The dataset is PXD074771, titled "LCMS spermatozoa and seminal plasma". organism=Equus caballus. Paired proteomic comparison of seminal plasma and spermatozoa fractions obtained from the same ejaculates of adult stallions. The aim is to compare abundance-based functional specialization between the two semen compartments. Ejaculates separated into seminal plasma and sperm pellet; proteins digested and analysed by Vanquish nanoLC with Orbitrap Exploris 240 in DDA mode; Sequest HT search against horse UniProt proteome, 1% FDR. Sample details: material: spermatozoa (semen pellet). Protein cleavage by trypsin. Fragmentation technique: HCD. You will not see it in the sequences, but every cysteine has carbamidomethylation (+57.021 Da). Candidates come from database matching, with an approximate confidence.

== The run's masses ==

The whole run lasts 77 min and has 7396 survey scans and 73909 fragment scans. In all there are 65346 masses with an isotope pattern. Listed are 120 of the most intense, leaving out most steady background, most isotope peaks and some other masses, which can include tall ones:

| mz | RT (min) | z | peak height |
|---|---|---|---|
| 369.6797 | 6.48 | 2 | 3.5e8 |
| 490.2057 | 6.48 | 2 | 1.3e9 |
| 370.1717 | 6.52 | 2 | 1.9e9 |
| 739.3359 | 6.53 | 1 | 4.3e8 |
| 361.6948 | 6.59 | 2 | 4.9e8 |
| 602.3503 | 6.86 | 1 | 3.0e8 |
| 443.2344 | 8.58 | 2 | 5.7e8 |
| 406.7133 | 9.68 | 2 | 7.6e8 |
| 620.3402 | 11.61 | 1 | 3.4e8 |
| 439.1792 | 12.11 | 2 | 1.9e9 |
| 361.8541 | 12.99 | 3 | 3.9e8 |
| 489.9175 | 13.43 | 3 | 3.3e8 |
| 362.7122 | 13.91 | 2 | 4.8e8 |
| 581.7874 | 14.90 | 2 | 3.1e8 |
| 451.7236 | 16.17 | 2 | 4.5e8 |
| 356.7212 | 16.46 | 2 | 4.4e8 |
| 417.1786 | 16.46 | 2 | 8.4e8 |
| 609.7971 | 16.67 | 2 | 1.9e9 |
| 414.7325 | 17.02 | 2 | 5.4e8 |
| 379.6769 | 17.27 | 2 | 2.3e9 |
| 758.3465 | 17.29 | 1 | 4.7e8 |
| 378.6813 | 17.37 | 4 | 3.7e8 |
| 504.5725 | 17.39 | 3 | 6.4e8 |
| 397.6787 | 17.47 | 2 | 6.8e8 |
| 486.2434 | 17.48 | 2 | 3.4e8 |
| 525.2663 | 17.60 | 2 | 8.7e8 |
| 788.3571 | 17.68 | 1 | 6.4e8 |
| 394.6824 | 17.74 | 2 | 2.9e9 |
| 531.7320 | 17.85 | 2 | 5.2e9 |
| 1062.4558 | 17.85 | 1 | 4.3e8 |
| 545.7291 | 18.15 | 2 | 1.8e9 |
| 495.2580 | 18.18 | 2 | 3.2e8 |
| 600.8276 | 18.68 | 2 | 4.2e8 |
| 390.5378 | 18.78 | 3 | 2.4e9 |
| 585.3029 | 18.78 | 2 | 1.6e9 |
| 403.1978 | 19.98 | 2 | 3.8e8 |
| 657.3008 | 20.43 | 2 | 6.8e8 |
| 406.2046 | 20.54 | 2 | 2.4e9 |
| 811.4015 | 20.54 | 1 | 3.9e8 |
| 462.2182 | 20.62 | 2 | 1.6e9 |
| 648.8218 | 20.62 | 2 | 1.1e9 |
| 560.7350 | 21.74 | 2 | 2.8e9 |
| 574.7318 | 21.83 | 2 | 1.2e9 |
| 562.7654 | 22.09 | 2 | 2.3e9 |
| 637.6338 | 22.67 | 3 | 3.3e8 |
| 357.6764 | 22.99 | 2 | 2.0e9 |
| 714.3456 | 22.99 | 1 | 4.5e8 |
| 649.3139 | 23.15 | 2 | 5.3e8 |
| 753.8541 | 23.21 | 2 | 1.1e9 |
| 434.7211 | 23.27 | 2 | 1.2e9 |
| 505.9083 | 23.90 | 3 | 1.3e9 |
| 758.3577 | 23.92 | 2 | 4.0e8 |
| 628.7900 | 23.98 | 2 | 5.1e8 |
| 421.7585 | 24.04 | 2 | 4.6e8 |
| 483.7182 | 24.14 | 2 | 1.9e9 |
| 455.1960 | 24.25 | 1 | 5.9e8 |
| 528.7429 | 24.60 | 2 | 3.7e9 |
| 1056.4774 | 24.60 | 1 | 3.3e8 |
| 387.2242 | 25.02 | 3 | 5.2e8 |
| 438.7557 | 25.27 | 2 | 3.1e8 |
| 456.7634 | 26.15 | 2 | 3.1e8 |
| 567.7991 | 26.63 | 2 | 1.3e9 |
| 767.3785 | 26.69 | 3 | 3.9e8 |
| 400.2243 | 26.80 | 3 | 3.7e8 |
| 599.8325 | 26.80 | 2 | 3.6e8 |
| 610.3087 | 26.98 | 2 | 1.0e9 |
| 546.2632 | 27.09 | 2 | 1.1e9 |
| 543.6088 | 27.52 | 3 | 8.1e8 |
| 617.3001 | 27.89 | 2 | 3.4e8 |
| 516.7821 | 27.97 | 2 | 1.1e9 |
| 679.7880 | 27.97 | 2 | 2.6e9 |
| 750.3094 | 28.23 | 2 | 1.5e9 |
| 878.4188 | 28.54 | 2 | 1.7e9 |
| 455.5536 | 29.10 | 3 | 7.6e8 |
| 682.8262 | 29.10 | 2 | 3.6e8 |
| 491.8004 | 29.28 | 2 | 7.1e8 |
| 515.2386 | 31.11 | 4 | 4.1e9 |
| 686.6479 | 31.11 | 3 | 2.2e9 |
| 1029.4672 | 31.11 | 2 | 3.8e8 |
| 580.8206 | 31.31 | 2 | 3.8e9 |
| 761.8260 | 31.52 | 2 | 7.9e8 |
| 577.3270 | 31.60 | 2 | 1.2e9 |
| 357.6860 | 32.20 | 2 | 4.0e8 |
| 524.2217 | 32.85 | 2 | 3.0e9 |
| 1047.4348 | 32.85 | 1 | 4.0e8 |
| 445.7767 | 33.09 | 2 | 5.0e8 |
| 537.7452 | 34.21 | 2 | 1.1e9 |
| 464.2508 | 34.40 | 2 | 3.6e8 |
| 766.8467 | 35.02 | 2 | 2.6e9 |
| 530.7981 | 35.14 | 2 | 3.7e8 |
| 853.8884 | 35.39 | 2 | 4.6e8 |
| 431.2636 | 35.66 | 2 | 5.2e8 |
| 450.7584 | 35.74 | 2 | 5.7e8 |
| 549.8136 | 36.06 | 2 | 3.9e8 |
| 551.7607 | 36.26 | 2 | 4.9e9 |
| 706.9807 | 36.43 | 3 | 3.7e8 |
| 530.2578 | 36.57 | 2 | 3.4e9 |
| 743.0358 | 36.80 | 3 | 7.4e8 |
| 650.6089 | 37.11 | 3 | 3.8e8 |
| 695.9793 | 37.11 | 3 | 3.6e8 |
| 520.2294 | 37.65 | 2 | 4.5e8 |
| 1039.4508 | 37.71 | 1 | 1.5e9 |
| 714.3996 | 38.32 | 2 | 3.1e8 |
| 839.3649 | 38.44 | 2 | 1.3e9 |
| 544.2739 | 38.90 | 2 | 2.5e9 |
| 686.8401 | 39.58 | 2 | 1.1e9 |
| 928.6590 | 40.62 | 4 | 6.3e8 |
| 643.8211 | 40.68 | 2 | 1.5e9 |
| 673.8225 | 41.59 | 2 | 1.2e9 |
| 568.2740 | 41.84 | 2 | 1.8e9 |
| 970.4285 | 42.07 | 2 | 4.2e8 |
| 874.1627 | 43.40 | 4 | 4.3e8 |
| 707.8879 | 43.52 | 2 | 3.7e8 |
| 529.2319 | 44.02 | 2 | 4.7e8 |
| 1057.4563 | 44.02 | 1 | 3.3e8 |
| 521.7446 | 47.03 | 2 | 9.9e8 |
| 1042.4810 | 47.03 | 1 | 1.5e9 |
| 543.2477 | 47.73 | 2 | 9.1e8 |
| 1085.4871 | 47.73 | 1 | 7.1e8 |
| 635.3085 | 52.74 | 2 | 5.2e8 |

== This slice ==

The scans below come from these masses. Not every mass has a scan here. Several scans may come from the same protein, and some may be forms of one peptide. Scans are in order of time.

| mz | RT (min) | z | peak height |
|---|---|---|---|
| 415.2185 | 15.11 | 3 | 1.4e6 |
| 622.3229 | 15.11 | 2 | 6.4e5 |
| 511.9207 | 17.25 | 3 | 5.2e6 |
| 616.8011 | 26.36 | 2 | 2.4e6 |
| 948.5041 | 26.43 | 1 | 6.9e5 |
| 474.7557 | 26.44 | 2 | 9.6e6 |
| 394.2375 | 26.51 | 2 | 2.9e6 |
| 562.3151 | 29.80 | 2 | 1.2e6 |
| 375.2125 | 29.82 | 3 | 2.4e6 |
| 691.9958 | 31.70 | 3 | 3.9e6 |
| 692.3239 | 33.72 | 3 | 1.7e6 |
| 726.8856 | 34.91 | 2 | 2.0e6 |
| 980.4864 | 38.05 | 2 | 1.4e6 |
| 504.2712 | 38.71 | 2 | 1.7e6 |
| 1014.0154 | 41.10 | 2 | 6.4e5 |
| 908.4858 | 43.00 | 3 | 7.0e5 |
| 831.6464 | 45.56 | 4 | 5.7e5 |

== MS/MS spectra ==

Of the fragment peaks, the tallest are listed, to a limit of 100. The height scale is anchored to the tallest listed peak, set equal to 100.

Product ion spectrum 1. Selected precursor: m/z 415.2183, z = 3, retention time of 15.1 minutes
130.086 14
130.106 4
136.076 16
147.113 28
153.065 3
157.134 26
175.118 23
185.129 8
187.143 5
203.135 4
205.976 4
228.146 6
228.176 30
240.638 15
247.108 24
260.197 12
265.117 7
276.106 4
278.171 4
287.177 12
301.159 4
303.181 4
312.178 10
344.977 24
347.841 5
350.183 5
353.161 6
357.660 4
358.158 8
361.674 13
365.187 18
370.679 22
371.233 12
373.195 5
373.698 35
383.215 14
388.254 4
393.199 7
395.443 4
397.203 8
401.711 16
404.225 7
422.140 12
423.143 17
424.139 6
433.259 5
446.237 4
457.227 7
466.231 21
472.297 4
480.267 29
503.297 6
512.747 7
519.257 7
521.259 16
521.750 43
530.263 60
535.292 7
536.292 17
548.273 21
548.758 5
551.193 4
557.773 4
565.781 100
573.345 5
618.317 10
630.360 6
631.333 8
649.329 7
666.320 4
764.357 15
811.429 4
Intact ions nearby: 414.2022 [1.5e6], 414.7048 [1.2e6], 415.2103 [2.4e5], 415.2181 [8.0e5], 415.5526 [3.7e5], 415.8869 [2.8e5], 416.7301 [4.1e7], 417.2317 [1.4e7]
Assignment: LAQENDELRR, 90%
Source protein: 5-oxoprolinase, ATP-hydrolysing (OPLAH, A0A9L0RMX3)
Fragment matches: 175.118: y1, 573.345: y4, 287.177: y4(2+), 401.711: y6(2+), 466.231: y7(2+), 530.263: y8(2+), 565.781: y9(2+), 185.129: b2, 278.171: y4-18(2+), 393.199: y6-17(2+), 457.227: y7-18(2+), 521.259: y8-18(2+), 521.750: y8-17(2+), 157.134: a2, 358.158: internal-DEL

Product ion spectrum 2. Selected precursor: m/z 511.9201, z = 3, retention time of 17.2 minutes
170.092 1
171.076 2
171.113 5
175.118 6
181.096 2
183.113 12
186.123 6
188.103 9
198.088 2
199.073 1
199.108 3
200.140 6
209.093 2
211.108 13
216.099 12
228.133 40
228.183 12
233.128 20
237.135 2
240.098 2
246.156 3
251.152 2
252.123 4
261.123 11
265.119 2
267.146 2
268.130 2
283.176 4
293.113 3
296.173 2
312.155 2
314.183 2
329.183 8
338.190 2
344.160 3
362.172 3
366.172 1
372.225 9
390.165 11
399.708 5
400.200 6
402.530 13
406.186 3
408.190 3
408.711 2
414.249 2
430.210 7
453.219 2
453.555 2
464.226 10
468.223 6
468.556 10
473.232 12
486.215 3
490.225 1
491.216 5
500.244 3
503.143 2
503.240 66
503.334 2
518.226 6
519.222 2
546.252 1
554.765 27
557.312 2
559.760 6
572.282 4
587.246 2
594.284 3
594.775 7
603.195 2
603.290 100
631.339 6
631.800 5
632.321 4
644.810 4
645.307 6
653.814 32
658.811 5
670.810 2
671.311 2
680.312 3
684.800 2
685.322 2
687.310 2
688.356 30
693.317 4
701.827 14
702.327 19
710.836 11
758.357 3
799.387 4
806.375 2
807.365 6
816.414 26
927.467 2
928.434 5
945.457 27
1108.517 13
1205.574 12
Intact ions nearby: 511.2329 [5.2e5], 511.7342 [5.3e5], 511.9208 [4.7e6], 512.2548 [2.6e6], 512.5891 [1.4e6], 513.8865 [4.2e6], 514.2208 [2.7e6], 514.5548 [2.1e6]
Assignment: INTPYEQGKPCAR, 75%
Fragment matches: 175.118: y1, 246.156: y2, 406.186: y3, 503.240: y4, 252.123: y4(2+), 631.339: y5, 688.356: y6, 816.414: y7, 408.711: y7(2+), 945.457: y8, 473.232: y8(2+), 1108.517: y9, 554.765: y9(2+), 1205.574: y10, 603.290: y10(2+), 402.530: y10(3+), 653.814: y11(2+), 710.836: y12(2+), 228.133: b2, 329.183: b3, 486.215: y4-17, 799.387: y7-17, 400.200: y7-17(2+), 928.434: y8-17, 464.226: y8-18(2+), 546.252: y9-17(2+), 594.284: y10-18(2+), 594.775: y10-17(2+), 645.307: y11-17(2+), 701.827: y12-18(2+), 702.327: y12-17(2+), 211.108: b2-17, 312.155: b3-17, 671.311: b12-18(2+), 200.140: a2, 171.113: internal-TP-28, 181.096: internal-TP-18, 186.123: internal-GK, 188.103: internal-NT-28, 198.088: internal-NT-18, 199.108: internal-TP, 216.099: internal-NT, 233.128: internal-PY-28, 261.123: internal-PY, 265.119: internal-YE-28, 283.176: internal-GKP, 293.113: internal-YE, 314.183: internal-QGK, 344.160: internal-TPY-18, 362.172: internal-TPY, 390.165: internal-PYE, 491.216: internal-TPYE, 518.226: internal-PYEQ

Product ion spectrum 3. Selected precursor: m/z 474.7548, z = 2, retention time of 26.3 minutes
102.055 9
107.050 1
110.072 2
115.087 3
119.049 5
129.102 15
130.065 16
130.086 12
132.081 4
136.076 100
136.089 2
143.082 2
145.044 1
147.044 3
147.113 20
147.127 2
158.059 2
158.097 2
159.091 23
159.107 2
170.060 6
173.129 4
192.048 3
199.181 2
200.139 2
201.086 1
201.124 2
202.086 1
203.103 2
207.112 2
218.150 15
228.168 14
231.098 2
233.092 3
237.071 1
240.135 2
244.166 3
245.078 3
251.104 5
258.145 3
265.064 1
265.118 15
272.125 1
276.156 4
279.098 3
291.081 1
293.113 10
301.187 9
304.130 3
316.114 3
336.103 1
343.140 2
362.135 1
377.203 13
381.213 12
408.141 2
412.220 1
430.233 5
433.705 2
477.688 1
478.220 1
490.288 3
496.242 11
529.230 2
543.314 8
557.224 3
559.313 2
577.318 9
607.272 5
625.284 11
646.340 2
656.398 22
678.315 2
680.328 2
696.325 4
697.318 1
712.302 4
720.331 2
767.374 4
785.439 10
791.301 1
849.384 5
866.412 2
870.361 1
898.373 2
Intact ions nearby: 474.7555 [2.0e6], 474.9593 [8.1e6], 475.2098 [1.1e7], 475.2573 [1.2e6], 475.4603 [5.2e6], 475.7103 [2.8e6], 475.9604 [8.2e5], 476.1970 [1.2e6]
Assignment: YEIIEGPK, 99%
Source protein: Immunoglobulin superfamily member 5 (IGSF5, F6VF20)
Fragment matches: 147.113: y1, 244.166: y2, 301.187: y3, 430.233: y4, 543.314: y5, 656.398: y6, 785.439: y7, 293.113: b2, 129.102: y1-18, 130.086: y1-17, 412.220: y4-18, 265.118: a2, 102.055: immonium E, 136.076: immonium Y

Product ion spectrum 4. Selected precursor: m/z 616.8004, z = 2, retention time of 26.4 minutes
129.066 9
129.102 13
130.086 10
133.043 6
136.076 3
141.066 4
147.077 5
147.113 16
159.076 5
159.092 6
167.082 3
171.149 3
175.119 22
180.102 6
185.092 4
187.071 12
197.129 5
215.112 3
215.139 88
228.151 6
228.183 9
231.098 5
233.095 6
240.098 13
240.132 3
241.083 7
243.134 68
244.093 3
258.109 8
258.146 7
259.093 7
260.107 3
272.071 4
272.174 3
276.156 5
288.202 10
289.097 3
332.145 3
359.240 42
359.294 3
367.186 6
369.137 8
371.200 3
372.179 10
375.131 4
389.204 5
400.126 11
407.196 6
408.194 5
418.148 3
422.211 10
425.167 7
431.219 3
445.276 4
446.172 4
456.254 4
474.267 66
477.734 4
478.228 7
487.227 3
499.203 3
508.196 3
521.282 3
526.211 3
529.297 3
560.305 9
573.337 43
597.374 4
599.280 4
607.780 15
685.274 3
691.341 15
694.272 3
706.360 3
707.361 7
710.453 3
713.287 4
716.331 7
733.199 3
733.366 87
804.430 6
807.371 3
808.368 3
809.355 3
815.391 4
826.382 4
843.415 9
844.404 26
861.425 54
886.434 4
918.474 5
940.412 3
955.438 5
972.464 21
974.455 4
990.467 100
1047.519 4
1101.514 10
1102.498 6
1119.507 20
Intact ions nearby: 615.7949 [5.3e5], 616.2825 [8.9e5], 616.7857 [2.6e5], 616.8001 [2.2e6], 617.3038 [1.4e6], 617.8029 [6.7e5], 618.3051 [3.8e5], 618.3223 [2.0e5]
Assignment: LEEQCVDALR, 99%
Source protein: 5-oxoprolinase, ATP-hydrolysing (OPLAH, A0A9L0RMX3)
Fragment matches: 175.119: y1, 288.202: y2, 359.240: y3, 474.267: y4, 573.337: y5, 733.366: y6, 367.186: y6(2+), 861.425: y7, 431.219: y7(2+), 990.467: y8, 1119.507: y9, 243.134: b2, 372.179: b3, 456.254: y4-18, 843.415: y7-18, 844.404: y7-17, 422.211: y7-18(2+), 972.464: y8-18, 487.227: y8-17(2+), 215.139: a2, 231.098: internal-EE-28, 240.098: internal-EQ-18, 241.083: internal-EE-18, 258.109: internal-EQ, 259.093: internal-EE, 260.107: internal-CV, 289.097: internal-QC, 375.131: internal-CVD, 446.172: internal-CVDA, 133.043: immonium C(cam)
Another precursor seems to contribute: GEENLMDAQVK, charge 2, m/z 617.29; its peaks: 147.113: y1, 187.071: b2, 445.276: y4, 560.305: y5, 691.341: y6, 804.430: y7, 918.474: y8, 1047.519: y9

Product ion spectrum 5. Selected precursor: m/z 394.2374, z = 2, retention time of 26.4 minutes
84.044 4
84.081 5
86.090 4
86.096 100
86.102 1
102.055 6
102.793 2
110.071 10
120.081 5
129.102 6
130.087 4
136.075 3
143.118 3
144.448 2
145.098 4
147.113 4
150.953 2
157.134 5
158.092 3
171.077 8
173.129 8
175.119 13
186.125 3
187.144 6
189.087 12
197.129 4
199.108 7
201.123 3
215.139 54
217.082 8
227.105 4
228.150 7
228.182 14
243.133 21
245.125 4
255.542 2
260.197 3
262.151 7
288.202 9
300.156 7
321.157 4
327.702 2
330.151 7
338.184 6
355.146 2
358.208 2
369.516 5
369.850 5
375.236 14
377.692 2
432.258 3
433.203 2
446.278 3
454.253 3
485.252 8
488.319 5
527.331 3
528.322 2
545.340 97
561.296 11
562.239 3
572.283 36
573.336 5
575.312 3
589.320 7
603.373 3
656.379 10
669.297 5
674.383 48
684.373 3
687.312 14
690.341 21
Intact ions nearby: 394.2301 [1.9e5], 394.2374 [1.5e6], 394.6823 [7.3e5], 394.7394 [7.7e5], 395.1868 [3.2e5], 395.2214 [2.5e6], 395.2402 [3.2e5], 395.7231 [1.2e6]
Assignment: LEGLLSR, 99%
Source protein: 5-oxoprolinase, ATP-hydrolysing (OPLAH, A0A9L0RMX3)
Fragment matches: 175.119: y1, 262.151: y2, 375.236: y3, 488.319: y4, 545.340: y5, 674.383: y6, 243.133: b2, 300.156: b3, 158.092: y1-17, 245.125: y2-17, 358.208: y3-17, 527.331: y5-18, 656.379: y6-18, 215.139: a2, 173.129: internal-LS-28, 201.123: internal-LS, 84.044: immonium E-18, 86.096: immonium L/I, 102.055: immonium E

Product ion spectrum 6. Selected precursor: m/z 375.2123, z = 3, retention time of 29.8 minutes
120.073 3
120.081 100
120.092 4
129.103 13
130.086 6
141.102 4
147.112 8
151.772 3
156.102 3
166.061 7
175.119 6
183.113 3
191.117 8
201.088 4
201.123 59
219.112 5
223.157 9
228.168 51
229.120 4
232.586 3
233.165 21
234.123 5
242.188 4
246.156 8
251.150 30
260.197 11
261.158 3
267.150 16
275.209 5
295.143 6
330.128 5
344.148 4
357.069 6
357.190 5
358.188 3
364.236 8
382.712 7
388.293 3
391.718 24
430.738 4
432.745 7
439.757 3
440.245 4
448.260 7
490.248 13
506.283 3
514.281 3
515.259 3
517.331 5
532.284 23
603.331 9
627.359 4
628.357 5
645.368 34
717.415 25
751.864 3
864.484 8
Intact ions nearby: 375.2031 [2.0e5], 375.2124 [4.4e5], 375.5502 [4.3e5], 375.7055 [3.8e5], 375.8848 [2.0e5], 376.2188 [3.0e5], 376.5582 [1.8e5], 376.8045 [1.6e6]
Assignment: DLLHLGTQAR, 99%
Source protein: 5-oxoprolinase, ATP-hydrolysing (OPLAH, A0A9L0RMX3)
Fragment matches: 175.119: y1, 246.156: y2, 532.284: y5, 645.368: y6, 391.718: y7(2+), 448.260: y8(2+), 229.120: b2, 357.190: y3-17, 515.259: y5-17, 627.359: y6-18, 382.712: y7-18(2+), 430.738: b8-18(2+), 201.123: a2, 364.236: internal-LLH

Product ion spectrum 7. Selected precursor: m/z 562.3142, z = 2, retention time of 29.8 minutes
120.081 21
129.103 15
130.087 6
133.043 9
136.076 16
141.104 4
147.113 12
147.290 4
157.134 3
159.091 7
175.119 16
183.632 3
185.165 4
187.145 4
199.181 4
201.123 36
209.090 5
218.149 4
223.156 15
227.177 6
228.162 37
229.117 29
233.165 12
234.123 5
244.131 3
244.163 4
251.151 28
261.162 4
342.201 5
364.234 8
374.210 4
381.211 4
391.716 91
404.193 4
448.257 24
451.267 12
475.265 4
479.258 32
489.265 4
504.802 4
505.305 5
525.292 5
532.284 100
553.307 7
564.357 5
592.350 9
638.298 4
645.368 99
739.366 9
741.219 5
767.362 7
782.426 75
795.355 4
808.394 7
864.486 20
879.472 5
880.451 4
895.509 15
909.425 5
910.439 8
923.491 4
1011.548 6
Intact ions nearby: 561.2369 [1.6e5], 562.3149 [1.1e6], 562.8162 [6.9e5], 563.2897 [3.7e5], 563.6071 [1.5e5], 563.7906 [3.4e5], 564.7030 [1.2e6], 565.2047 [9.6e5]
The same neutral mass as scan 6, at another charge and at about the same time. Recurring here: scan 6's b2, y1, y5, y6, y7(2+) and y8(2+).
Assignment: DLLHLGTQAR, 99%
Source protein: 5-oxoprolinase, ATP-hydrolysing (OPLAH, A0A9L0RMX3)
Fragment matches: 175.119: y1, 374.210: y3, 475.265: y4, 532.284: y5, 645.368: y6, 782.426: y7, 391.716: y7(2+), 895.509: y8, 448.257: y8(2+), 504.802: y9(2+), 229.117: b2, 342.201: b3, 479.258: b4, 592.350: b5, 201.123: a2, 451.267: a4, 553.307: precursor-18(2+), 199.181: internal-LL-28, 223.156: internal-LH-28, 227.177: internal-LL, 251.151: internal-LH, 364.234: internal-LLH, 505.305: y9(2+) M+1

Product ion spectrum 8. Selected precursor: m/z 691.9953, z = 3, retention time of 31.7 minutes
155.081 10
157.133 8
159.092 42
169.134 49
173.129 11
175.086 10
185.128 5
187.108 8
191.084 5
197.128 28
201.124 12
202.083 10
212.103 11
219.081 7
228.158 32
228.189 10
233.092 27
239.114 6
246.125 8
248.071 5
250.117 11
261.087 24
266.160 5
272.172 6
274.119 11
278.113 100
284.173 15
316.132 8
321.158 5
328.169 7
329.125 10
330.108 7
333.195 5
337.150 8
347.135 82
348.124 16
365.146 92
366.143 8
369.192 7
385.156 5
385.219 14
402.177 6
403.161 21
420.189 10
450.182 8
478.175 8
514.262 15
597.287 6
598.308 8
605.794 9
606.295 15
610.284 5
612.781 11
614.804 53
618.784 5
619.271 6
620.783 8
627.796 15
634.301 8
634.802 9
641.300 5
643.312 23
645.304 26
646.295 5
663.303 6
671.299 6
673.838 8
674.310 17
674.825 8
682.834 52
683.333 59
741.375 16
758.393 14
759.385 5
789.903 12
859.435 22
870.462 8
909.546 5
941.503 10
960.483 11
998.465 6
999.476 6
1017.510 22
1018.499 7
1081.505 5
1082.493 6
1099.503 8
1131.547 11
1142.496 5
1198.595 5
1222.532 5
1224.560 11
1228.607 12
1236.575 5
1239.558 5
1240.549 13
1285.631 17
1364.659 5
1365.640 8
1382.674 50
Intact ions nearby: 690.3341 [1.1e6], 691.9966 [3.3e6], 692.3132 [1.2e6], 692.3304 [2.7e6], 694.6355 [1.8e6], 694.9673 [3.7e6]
Assignment: YNSMPVPGPNGTTLMETHK, 99%
Source protein: Copper transport protein (SLC31A1, F7DEZ0)
Fragment matches: 284.173: y2, 385.219: y3, 514.262: y4, 645.304: y5, 758.393: y6, 859.435: y7, 960.483: y8, 1017.510: y9, 1131.547: y10, 1228.607: y11, 614.804: y11(2+), 1285.631: y12, 643.312: y12(2+), 1382.674: y13, 741.375: y14(2+), 789.903: y15(2+), 278.113: b2, 365.146: b3, 266.160: y2-18, 605.794: y11-18(2+), 606.295: y11-17(2+), 634.802: y12-17(2+), 1364.659: y13-18, 1365.640: y13-17, 682.834: y13-18(2+), 683.333: y13-17(2+), 261.087: b2-17, 347.135: b3-18, 478.175: b4-18, 250.117: a2, 337.150: a3, 155.081: internal-PG, 169.134: internal-PV-28, 191.084: internal-SM-28, 197.128: internal-PV, 202.083: internal-NS, 212.103: internal-PN, 219.081: internal-SM, 239.114: internal-TH, 316.132: internal-SMP, 328.169: internal-MPV

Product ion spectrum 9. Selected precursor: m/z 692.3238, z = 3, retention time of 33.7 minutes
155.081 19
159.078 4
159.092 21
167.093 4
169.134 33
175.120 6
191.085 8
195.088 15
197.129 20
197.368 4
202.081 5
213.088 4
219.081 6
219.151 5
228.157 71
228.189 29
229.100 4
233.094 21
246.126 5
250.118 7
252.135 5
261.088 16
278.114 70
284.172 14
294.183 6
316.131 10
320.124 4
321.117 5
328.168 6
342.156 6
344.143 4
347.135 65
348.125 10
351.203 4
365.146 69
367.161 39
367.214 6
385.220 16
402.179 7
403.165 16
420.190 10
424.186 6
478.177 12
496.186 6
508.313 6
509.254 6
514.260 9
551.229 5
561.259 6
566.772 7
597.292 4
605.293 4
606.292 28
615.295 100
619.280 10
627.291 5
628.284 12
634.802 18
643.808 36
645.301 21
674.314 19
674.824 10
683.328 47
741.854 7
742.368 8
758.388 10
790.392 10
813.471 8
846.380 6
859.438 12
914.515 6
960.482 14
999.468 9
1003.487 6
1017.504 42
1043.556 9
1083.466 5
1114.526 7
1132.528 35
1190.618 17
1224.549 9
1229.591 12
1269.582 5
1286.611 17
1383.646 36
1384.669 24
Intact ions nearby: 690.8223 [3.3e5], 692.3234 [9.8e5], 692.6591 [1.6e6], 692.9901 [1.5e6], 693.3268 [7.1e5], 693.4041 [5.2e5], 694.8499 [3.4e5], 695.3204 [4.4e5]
Compared with scan 8, this peptide measures about 0.99 Da heavier. The peaks in common include scan 8's y2, y3, y4, y5, y6, y7, y8 and y9. Moved by the same mass, divided by the ion's charge: that scan's y10 to 1132.528, y11 to 1229.591, y11(2+) to 615.295, y12 to 1286.611, y12(2+) to 643.808.
Assignment: YNSMPVPGPN[+0.9840]GTTLMETHK, 99%
Source protein: Copper transport protein (SLC31A1, F7DEZ0)
Fragment matches: 284.172: y2, 385.220: y3, 514.260: y4, 645.301: y5, 758.388: y6, 859.438: y7, 960.482: y8, 1017.504: y9, 509.254: y9(2+), 1132.528: y10, 566.772: y10(2+), 1229.591: y11, 615.295: y11(2+), 1286.611: y12, 643.808: y12(2+), 1383.646: y13, 790.392: y15(2+), 278.114: b2, 365.146: b3, 496.186: b4, 846.380: b8, 367.214: y3-18, 627.291: y5-18, 628.284: y5-17, 1114.526: y10-18, 606.292: y11-18(2+), 1269.582: y12-17, 634.802: y12-18(2+), 683.328: y13-18(2+), 261.088: b2-17, 347.135: b3-18, 478.177: b4-18, 250.118: a2, 155.081: internal-PG, 159.078: internal-GT, 169.134: internal-PV-28, 191.085: internal-SM-28, 197.129: internal-PV, 202.081: internal-NS, 213.088: internal-PN[+0.9840], 219.081: internal-SM, 229.100: internal-MP, 252.135: internal-PGP, 294.183: internal-PVP, 316.131: internal-SMP, 328.168: internal-MPV, 351.203: internal-PVPG, 367.161: internal-PGPN[+0.9840], 424.186: internal-PGPN[+0.9840]G

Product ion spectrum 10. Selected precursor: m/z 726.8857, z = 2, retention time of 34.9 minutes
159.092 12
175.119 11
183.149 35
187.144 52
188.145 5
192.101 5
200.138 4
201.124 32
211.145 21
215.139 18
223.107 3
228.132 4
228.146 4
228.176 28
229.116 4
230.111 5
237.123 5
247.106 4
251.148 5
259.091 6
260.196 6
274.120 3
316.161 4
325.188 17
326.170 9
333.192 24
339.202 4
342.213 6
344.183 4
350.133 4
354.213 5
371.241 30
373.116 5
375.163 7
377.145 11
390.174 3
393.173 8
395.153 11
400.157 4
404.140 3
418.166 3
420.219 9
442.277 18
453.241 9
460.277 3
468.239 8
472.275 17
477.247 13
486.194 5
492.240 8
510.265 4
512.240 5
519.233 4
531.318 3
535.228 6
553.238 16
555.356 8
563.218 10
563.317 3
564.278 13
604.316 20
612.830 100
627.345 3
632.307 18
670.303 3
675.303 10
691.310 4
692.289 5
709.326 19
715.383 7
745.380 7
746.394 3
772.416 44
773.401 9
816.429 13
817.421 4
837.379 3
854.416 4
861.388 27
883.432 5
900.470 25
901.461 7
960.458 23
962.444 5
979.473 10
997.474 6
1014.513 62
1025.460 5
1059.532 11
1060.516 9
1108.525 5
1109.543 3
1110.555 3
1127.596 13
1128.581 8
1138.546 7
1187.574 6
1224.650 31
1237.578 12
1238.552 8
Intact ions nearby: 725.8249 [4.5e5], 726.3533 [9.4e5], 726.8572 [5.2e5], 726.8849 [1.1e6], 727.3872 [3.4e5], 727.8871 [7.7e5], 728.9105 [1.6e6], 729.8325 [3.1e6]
Assignment: DIPLNQGCLAPVR, 99%
Source protein: 5-oxoprolinase, ATP-hydrolysing (OPLAH, A0A9L0RMX3)
Fragment matches: 175.119: y1, 371.241: y3, 442.277: y4, 555.356: y5, 715.383: y6, 772.416: y7, 900.470: y8, 1014.513: y9, 1127.596: y10, 1224.650: y11, 612.830: y11(2+), 229.116: b2, 326.170: b3, 354.213: y3-17, 997.474: y9-17, 604.316: y11-17(2+), 201.124: a2, 325.188: internal-PLN, 510.265: internal-PLNQG

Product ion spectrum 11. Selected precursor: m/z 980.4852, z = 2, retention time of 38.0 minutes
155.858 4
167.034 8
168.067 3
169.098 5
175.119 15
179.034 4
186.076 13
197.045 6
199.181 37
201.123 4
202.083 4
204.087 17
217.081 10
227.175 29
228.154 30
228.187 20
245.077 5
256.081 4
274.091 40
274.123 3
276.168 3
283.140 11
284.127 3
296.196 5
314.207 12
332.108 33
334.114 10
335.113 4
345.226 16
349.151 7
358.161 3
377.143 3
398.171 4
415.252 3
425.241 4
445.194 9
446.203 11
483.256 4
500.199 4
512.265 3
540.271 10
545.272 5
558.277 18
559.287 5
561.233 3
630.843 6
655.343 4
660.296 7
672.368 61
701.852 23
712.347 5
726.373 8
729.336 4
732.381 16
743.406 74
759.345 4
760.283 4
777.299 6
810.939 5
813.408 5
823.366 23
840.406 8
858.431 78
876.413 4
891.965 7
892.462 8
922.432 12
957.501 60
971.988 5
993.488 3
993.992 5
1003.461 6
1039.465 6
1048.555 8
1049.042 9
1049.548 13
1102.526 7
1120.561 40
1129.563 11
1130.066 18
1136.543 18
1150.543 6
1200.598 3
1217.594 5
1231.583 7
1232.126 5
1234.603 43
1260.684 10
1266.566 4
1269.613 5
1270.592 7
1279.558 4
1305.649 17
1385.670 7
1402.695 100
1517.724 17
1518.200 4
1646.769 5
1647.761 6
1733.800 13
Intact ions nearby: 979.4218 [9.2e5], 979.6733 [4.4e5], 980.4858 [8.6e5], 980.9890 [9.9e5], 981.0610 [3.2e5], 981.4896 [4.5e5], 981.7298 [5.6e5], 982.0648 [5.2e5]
Assignment: LLSEDPANYVDAPTEGIR, 99%
Source protein: 5-oxoprolinase, ATP-hydrolysing (OPLAH, A0A9L0RMX3)
Fragment matches: 175.119: y1, 345.226: y3, 672.368: y6, 743.406: y7, 858.431: y8, 957.501: y9, 1120.561: y10, 1234.603: y11, 1305.649: y12, 1402.695: y13, 701.852: y13(2+), 1517.724: y14, 1646.769: y15, 1733.800: y16, 227.175: b2, 314.207: b3, 558.277: b5, 726.373: b7, 840.406: b8, 1003.461: b9, 1385.670: b13, 655.343: y6-17, 1217.594: y11-17, 296.196: b3-18, 425.241: b4-18, 540.271: b5-18, 1270.592: b12-18, 199.181: a2, 169.098: internal-PA, 201.123: internal-LS, 217.081: internal-SE, 245.077: internal-ED, 283.140: internal-PAN, 284.127: internal-DPA, 332.108: internal-SED, 349.151: internal-ANY, 445.194: internal-LSED, 446.203: internal-PANY, 545.272: internal-PANYV, 660.296: internal-PANYVD, 1647.761: y15 M+1

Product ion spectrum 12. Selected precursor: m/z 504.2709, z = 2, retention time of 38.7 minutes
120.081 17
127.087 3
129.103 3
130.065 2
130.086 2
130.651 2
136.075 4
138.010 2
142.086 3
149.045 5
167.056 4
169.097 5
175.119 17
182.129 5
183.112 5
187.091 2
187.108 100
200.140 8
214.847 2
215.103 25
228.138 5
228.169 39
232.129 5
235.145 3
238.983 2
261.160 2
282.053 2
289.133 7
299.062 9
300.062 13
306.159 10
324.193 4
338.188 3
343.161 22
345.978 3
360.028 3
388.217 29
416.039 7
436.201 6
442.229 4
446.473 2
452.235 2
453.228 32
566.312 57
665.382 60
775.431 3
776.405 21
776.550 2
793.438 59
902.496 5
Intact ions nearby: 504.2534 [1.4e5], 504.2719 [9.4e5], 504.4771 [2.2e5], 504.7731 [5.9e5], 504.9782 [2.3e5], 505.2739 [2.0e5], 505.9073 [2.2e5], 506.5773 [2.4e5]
Assignment: DVQVLFMR, 99%
Source protein: 5-oxoprolinase, ATP-hydrolysing (OPLAH, A0A9L0RMX3)
Fragment matches: 175.119: y1, 306.159: y2, 453.228: y3, 566.312: y4, 665.382: y5, 793.438: y6, 215.103: b2, 343.161: b3, 442.229: b4, 289.133: y2-17, 436.201: y3-17, 776.405: y6-17, 187.108: a2, 261.160: internal-LF, 120.081: immonium F

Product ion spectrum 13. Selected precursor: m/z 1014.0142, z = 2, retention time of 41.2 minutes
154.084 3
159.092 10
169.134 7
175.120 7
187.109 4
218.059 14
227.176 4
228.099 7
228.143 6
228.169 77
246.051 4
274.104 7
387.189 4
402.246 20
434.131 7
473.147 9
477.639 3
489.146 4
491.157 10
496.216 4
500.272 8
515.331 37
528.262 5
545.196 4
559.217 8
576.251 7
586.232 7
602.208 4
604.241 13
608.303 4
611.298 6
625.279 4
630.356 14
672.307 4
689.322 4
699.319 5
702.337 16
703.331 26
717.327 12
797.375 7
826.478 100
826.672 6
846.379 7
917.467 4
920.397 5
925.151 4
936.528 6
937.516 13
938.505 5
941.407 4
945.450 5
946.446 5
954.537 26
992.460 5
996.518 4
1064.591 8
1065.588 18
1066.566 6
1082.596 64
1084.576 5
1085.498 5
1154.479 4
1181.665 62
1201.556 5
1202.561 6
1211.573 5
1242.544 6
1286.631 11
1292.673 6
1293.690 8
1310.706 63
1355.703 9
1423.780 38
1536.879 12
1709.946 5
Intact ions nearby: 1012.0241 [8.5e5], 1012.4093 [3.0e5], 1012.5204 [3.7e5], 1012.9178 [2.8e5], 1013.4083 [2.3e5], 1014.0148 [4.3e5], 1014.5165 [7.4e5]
Assignment: GCTGDLLEVQQPVDLGGLR, 99%
Source protein: 5-oxoprolinase, ATP-hydrolysing (OPLAH, A0A9L0RMX3)
Fragment matches: 175.120: y1, 402.246: y4, 515.331: y5, 630.356: y6, 826.478: y8, 954.537: y9, 1082.596: y10, 1181.665: y11, 1310.706: y12, 1423.780: y13, 1536.879: y14, 218.059: b2, 491.157: b5, 604.241: b6, 717.327: b7, 1201.556: b11, 936.528: y9-18, 937.516: y9-17, 1064.591: y10-18, 1293.690: y12-17, 473.147: b5-18, 586.232: b6-18, 699.319: b7-18, 227.176: internal-LL, 274.104: internal-TGD, 387.189: internal-TGDL, 434.131: internal-CTGD, 1202.561: b11 M+1

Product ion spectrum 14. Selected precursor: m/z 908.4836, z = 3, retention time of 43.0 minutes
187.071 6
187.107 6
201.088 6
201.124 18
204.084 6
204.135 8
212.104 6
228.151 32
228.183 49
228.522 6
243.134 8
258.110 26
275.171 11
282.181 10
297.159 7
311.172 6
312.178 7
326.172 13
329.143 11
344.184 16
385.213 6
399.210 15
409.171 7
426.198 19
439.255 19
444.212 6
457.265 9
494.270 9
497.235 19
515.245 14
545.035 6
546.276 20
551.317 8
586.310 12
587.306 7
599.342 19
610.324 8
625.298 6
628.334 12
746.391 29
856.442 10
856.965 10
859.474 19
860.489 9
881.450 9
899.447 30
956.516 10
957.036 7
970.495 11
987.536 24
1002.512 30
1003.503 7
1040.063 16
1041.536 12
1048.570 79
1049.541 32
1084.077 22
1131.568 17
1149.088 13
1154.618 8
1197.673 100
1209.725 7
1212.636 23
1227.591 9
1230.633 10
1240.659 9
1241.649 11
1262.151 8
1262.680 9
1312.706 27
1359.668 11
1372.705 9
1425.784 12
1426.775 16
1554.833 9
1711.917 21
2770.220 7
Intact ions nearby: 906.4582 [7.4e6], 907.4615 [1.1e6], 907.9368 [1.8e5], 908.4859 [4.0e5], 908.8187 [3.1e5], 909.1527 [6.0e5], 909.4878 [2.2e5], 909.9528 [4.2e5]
Assignment: ISVGAEAPSTVGTQLDPIQLSIFSHR, 99%
Source protein: 5-oxoprolinase, ATP-hydrolysing (OPLAH, A0A9L0RMX3)
Fragment matches: 312.178: y2, 399.210: y3, 546.276: y4, 746.391: y6, 859.474: y7, 987.536: y8, 494.270: y8(2+), 1197.673: y10, 599.342: y10(2+), 1312.706: y11, 1425.784: y12, 1711.917: y15, 956.516: y17(2+), 1048.570: y19(2+), 1084.077: y20(2+), 1212.636: y23(2+), 1262.151: y24(2+), 201.124: b2, 628.334: b7, 970.495: y8-17, 1040.063: y19-17(2+), 282.181: b3-18, 610.324: b7-18, 187.107: internal-SV, 201.088: internal-AE, 258.110: internal-GAE, 326.172: internal-LDP, 329.143: internal-GAEA, 439.255: internal-LDPI

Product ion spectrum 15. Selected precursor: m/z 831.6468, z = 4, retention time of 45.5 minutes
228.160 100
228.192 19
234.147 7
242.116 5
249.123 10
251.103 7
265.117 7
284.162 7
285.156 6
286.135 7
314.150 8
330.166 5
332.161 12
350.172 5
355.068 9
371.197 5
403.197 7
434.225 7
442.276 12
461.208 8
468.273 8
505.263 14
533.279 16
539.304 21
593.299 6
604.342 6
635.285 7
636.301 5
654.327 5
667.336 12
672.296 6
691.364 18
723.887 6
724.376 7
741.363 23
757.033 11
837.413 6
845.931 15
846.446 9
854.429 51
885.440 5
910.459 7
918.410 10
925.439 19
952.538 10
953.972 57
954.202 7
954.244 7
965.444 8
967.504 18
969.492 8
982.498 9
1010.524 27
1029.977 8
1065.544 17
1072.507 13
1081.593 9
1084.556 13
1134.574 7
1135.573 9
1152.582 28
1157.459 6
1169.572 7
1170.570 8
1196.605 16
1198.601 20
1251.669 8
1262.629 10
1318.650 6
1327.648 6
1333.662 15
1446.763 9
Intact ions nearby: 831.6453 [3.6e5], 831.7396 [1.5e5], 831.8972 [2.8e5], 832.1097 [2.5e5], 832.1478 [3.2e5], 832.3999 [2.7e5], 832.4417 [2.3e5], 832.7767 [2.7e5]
Assignment: FTTASYEEGGNFISEMIIHDVQLSDAGHVR, 99%
Source protein: Immunoglobulin superfamily member 5 (IGSF5, F6VF20)
Fragment matches: 468.273: y4, 539.304: y5, 654.327: y6, 741.363: y7, 982.498: y9, 1081.593: y10, 1196.605: y11, 1333.662: y12, 667.336: y12(2+), 1446.763: y13, 723.887: y13(2+), 845.931: y15(2+), 910.459: y16(2+), 953.972: y17(2+), 1010.524: y18(2+), 1169.572: y21(2+), 1262.629: y23(2+), 249.123: b2, 350.172: b3, 1157.459: b11, 837.413: y8-17, 1318.650: y24-17(2+), 332.161: b3-18, 403.197: b4-18, 330.166: internal-ISE, 461.208: internal-ISEM

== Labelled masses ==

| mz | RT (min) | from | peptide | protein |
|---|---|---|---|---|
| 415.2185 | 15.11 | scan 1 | LAQENDELRR | OPLAH |
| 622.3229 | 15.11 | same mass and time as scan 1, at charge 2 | LAQENDELRR | OPLAH |
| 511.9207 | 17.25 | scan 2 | INTPYEQGKPCAR (uncertain) | - |
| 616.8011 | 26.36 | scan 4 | LEEQCVDALR | OPLAH |
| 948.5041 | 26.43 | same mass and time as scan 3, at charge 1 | YEIIEGPK | IGSF5 |
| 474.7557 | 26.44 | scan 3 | YEIIEGPK | IGSF5 |
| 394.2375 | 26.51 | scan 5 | LEGLLSR | OPLAH |
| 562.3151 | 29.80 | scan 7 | DLLHLGTQAR | OPLAH |
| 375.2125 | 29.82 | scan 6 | DLLHLGTQAR | OPLAH |
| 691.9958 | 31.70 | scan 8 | YNSMPVPGPNGTTLMETHK | SLC31A1 |
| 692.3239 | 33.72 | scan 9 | YNSMPVPGPN[+0.9840]GTTLMETHK | SLC31A1 |
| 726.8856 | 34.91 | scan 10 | DIPLNQGCLAPVR | OPLAH |
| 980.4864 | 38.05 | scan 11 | LLSEDPANYVDAPTEGIR | OPLAH |
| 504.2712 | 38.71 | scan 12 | DVQVLFMR | OPLAH |
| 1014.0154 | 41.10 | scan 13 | GCTGDLLEVQQPVDLGGLR | OPLAH |
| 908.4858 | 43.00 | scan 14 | ISVGAEAPSTVGTQLDPIQLSIFSHR | OPLAH |
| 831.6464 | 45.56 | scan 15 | FTTASYEEGGNFISEMIIHDVQLSDAGHVR | IGSF5 |

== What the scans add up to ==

- Scans 1, 4, 5, 6, 7, 10, 11, 12, 13 and 14: 9 peptides of 5-oxoprolinase, ATP-hydrolysing (OPLAH, A0A9L0RMX3). These scans cover residues 179-188, 293-310, 364-373, 413-431, 434-440, 520-527, 812-821, 977-1002 and 1304-1316 of its 1546 residues.
- Scans 3 and 15: 2 peptides of Immunoglobulin superfamily member 5 (IGSF5, F6VF20). These scans cover residues 25-32 and 79-108 of its 370 residues.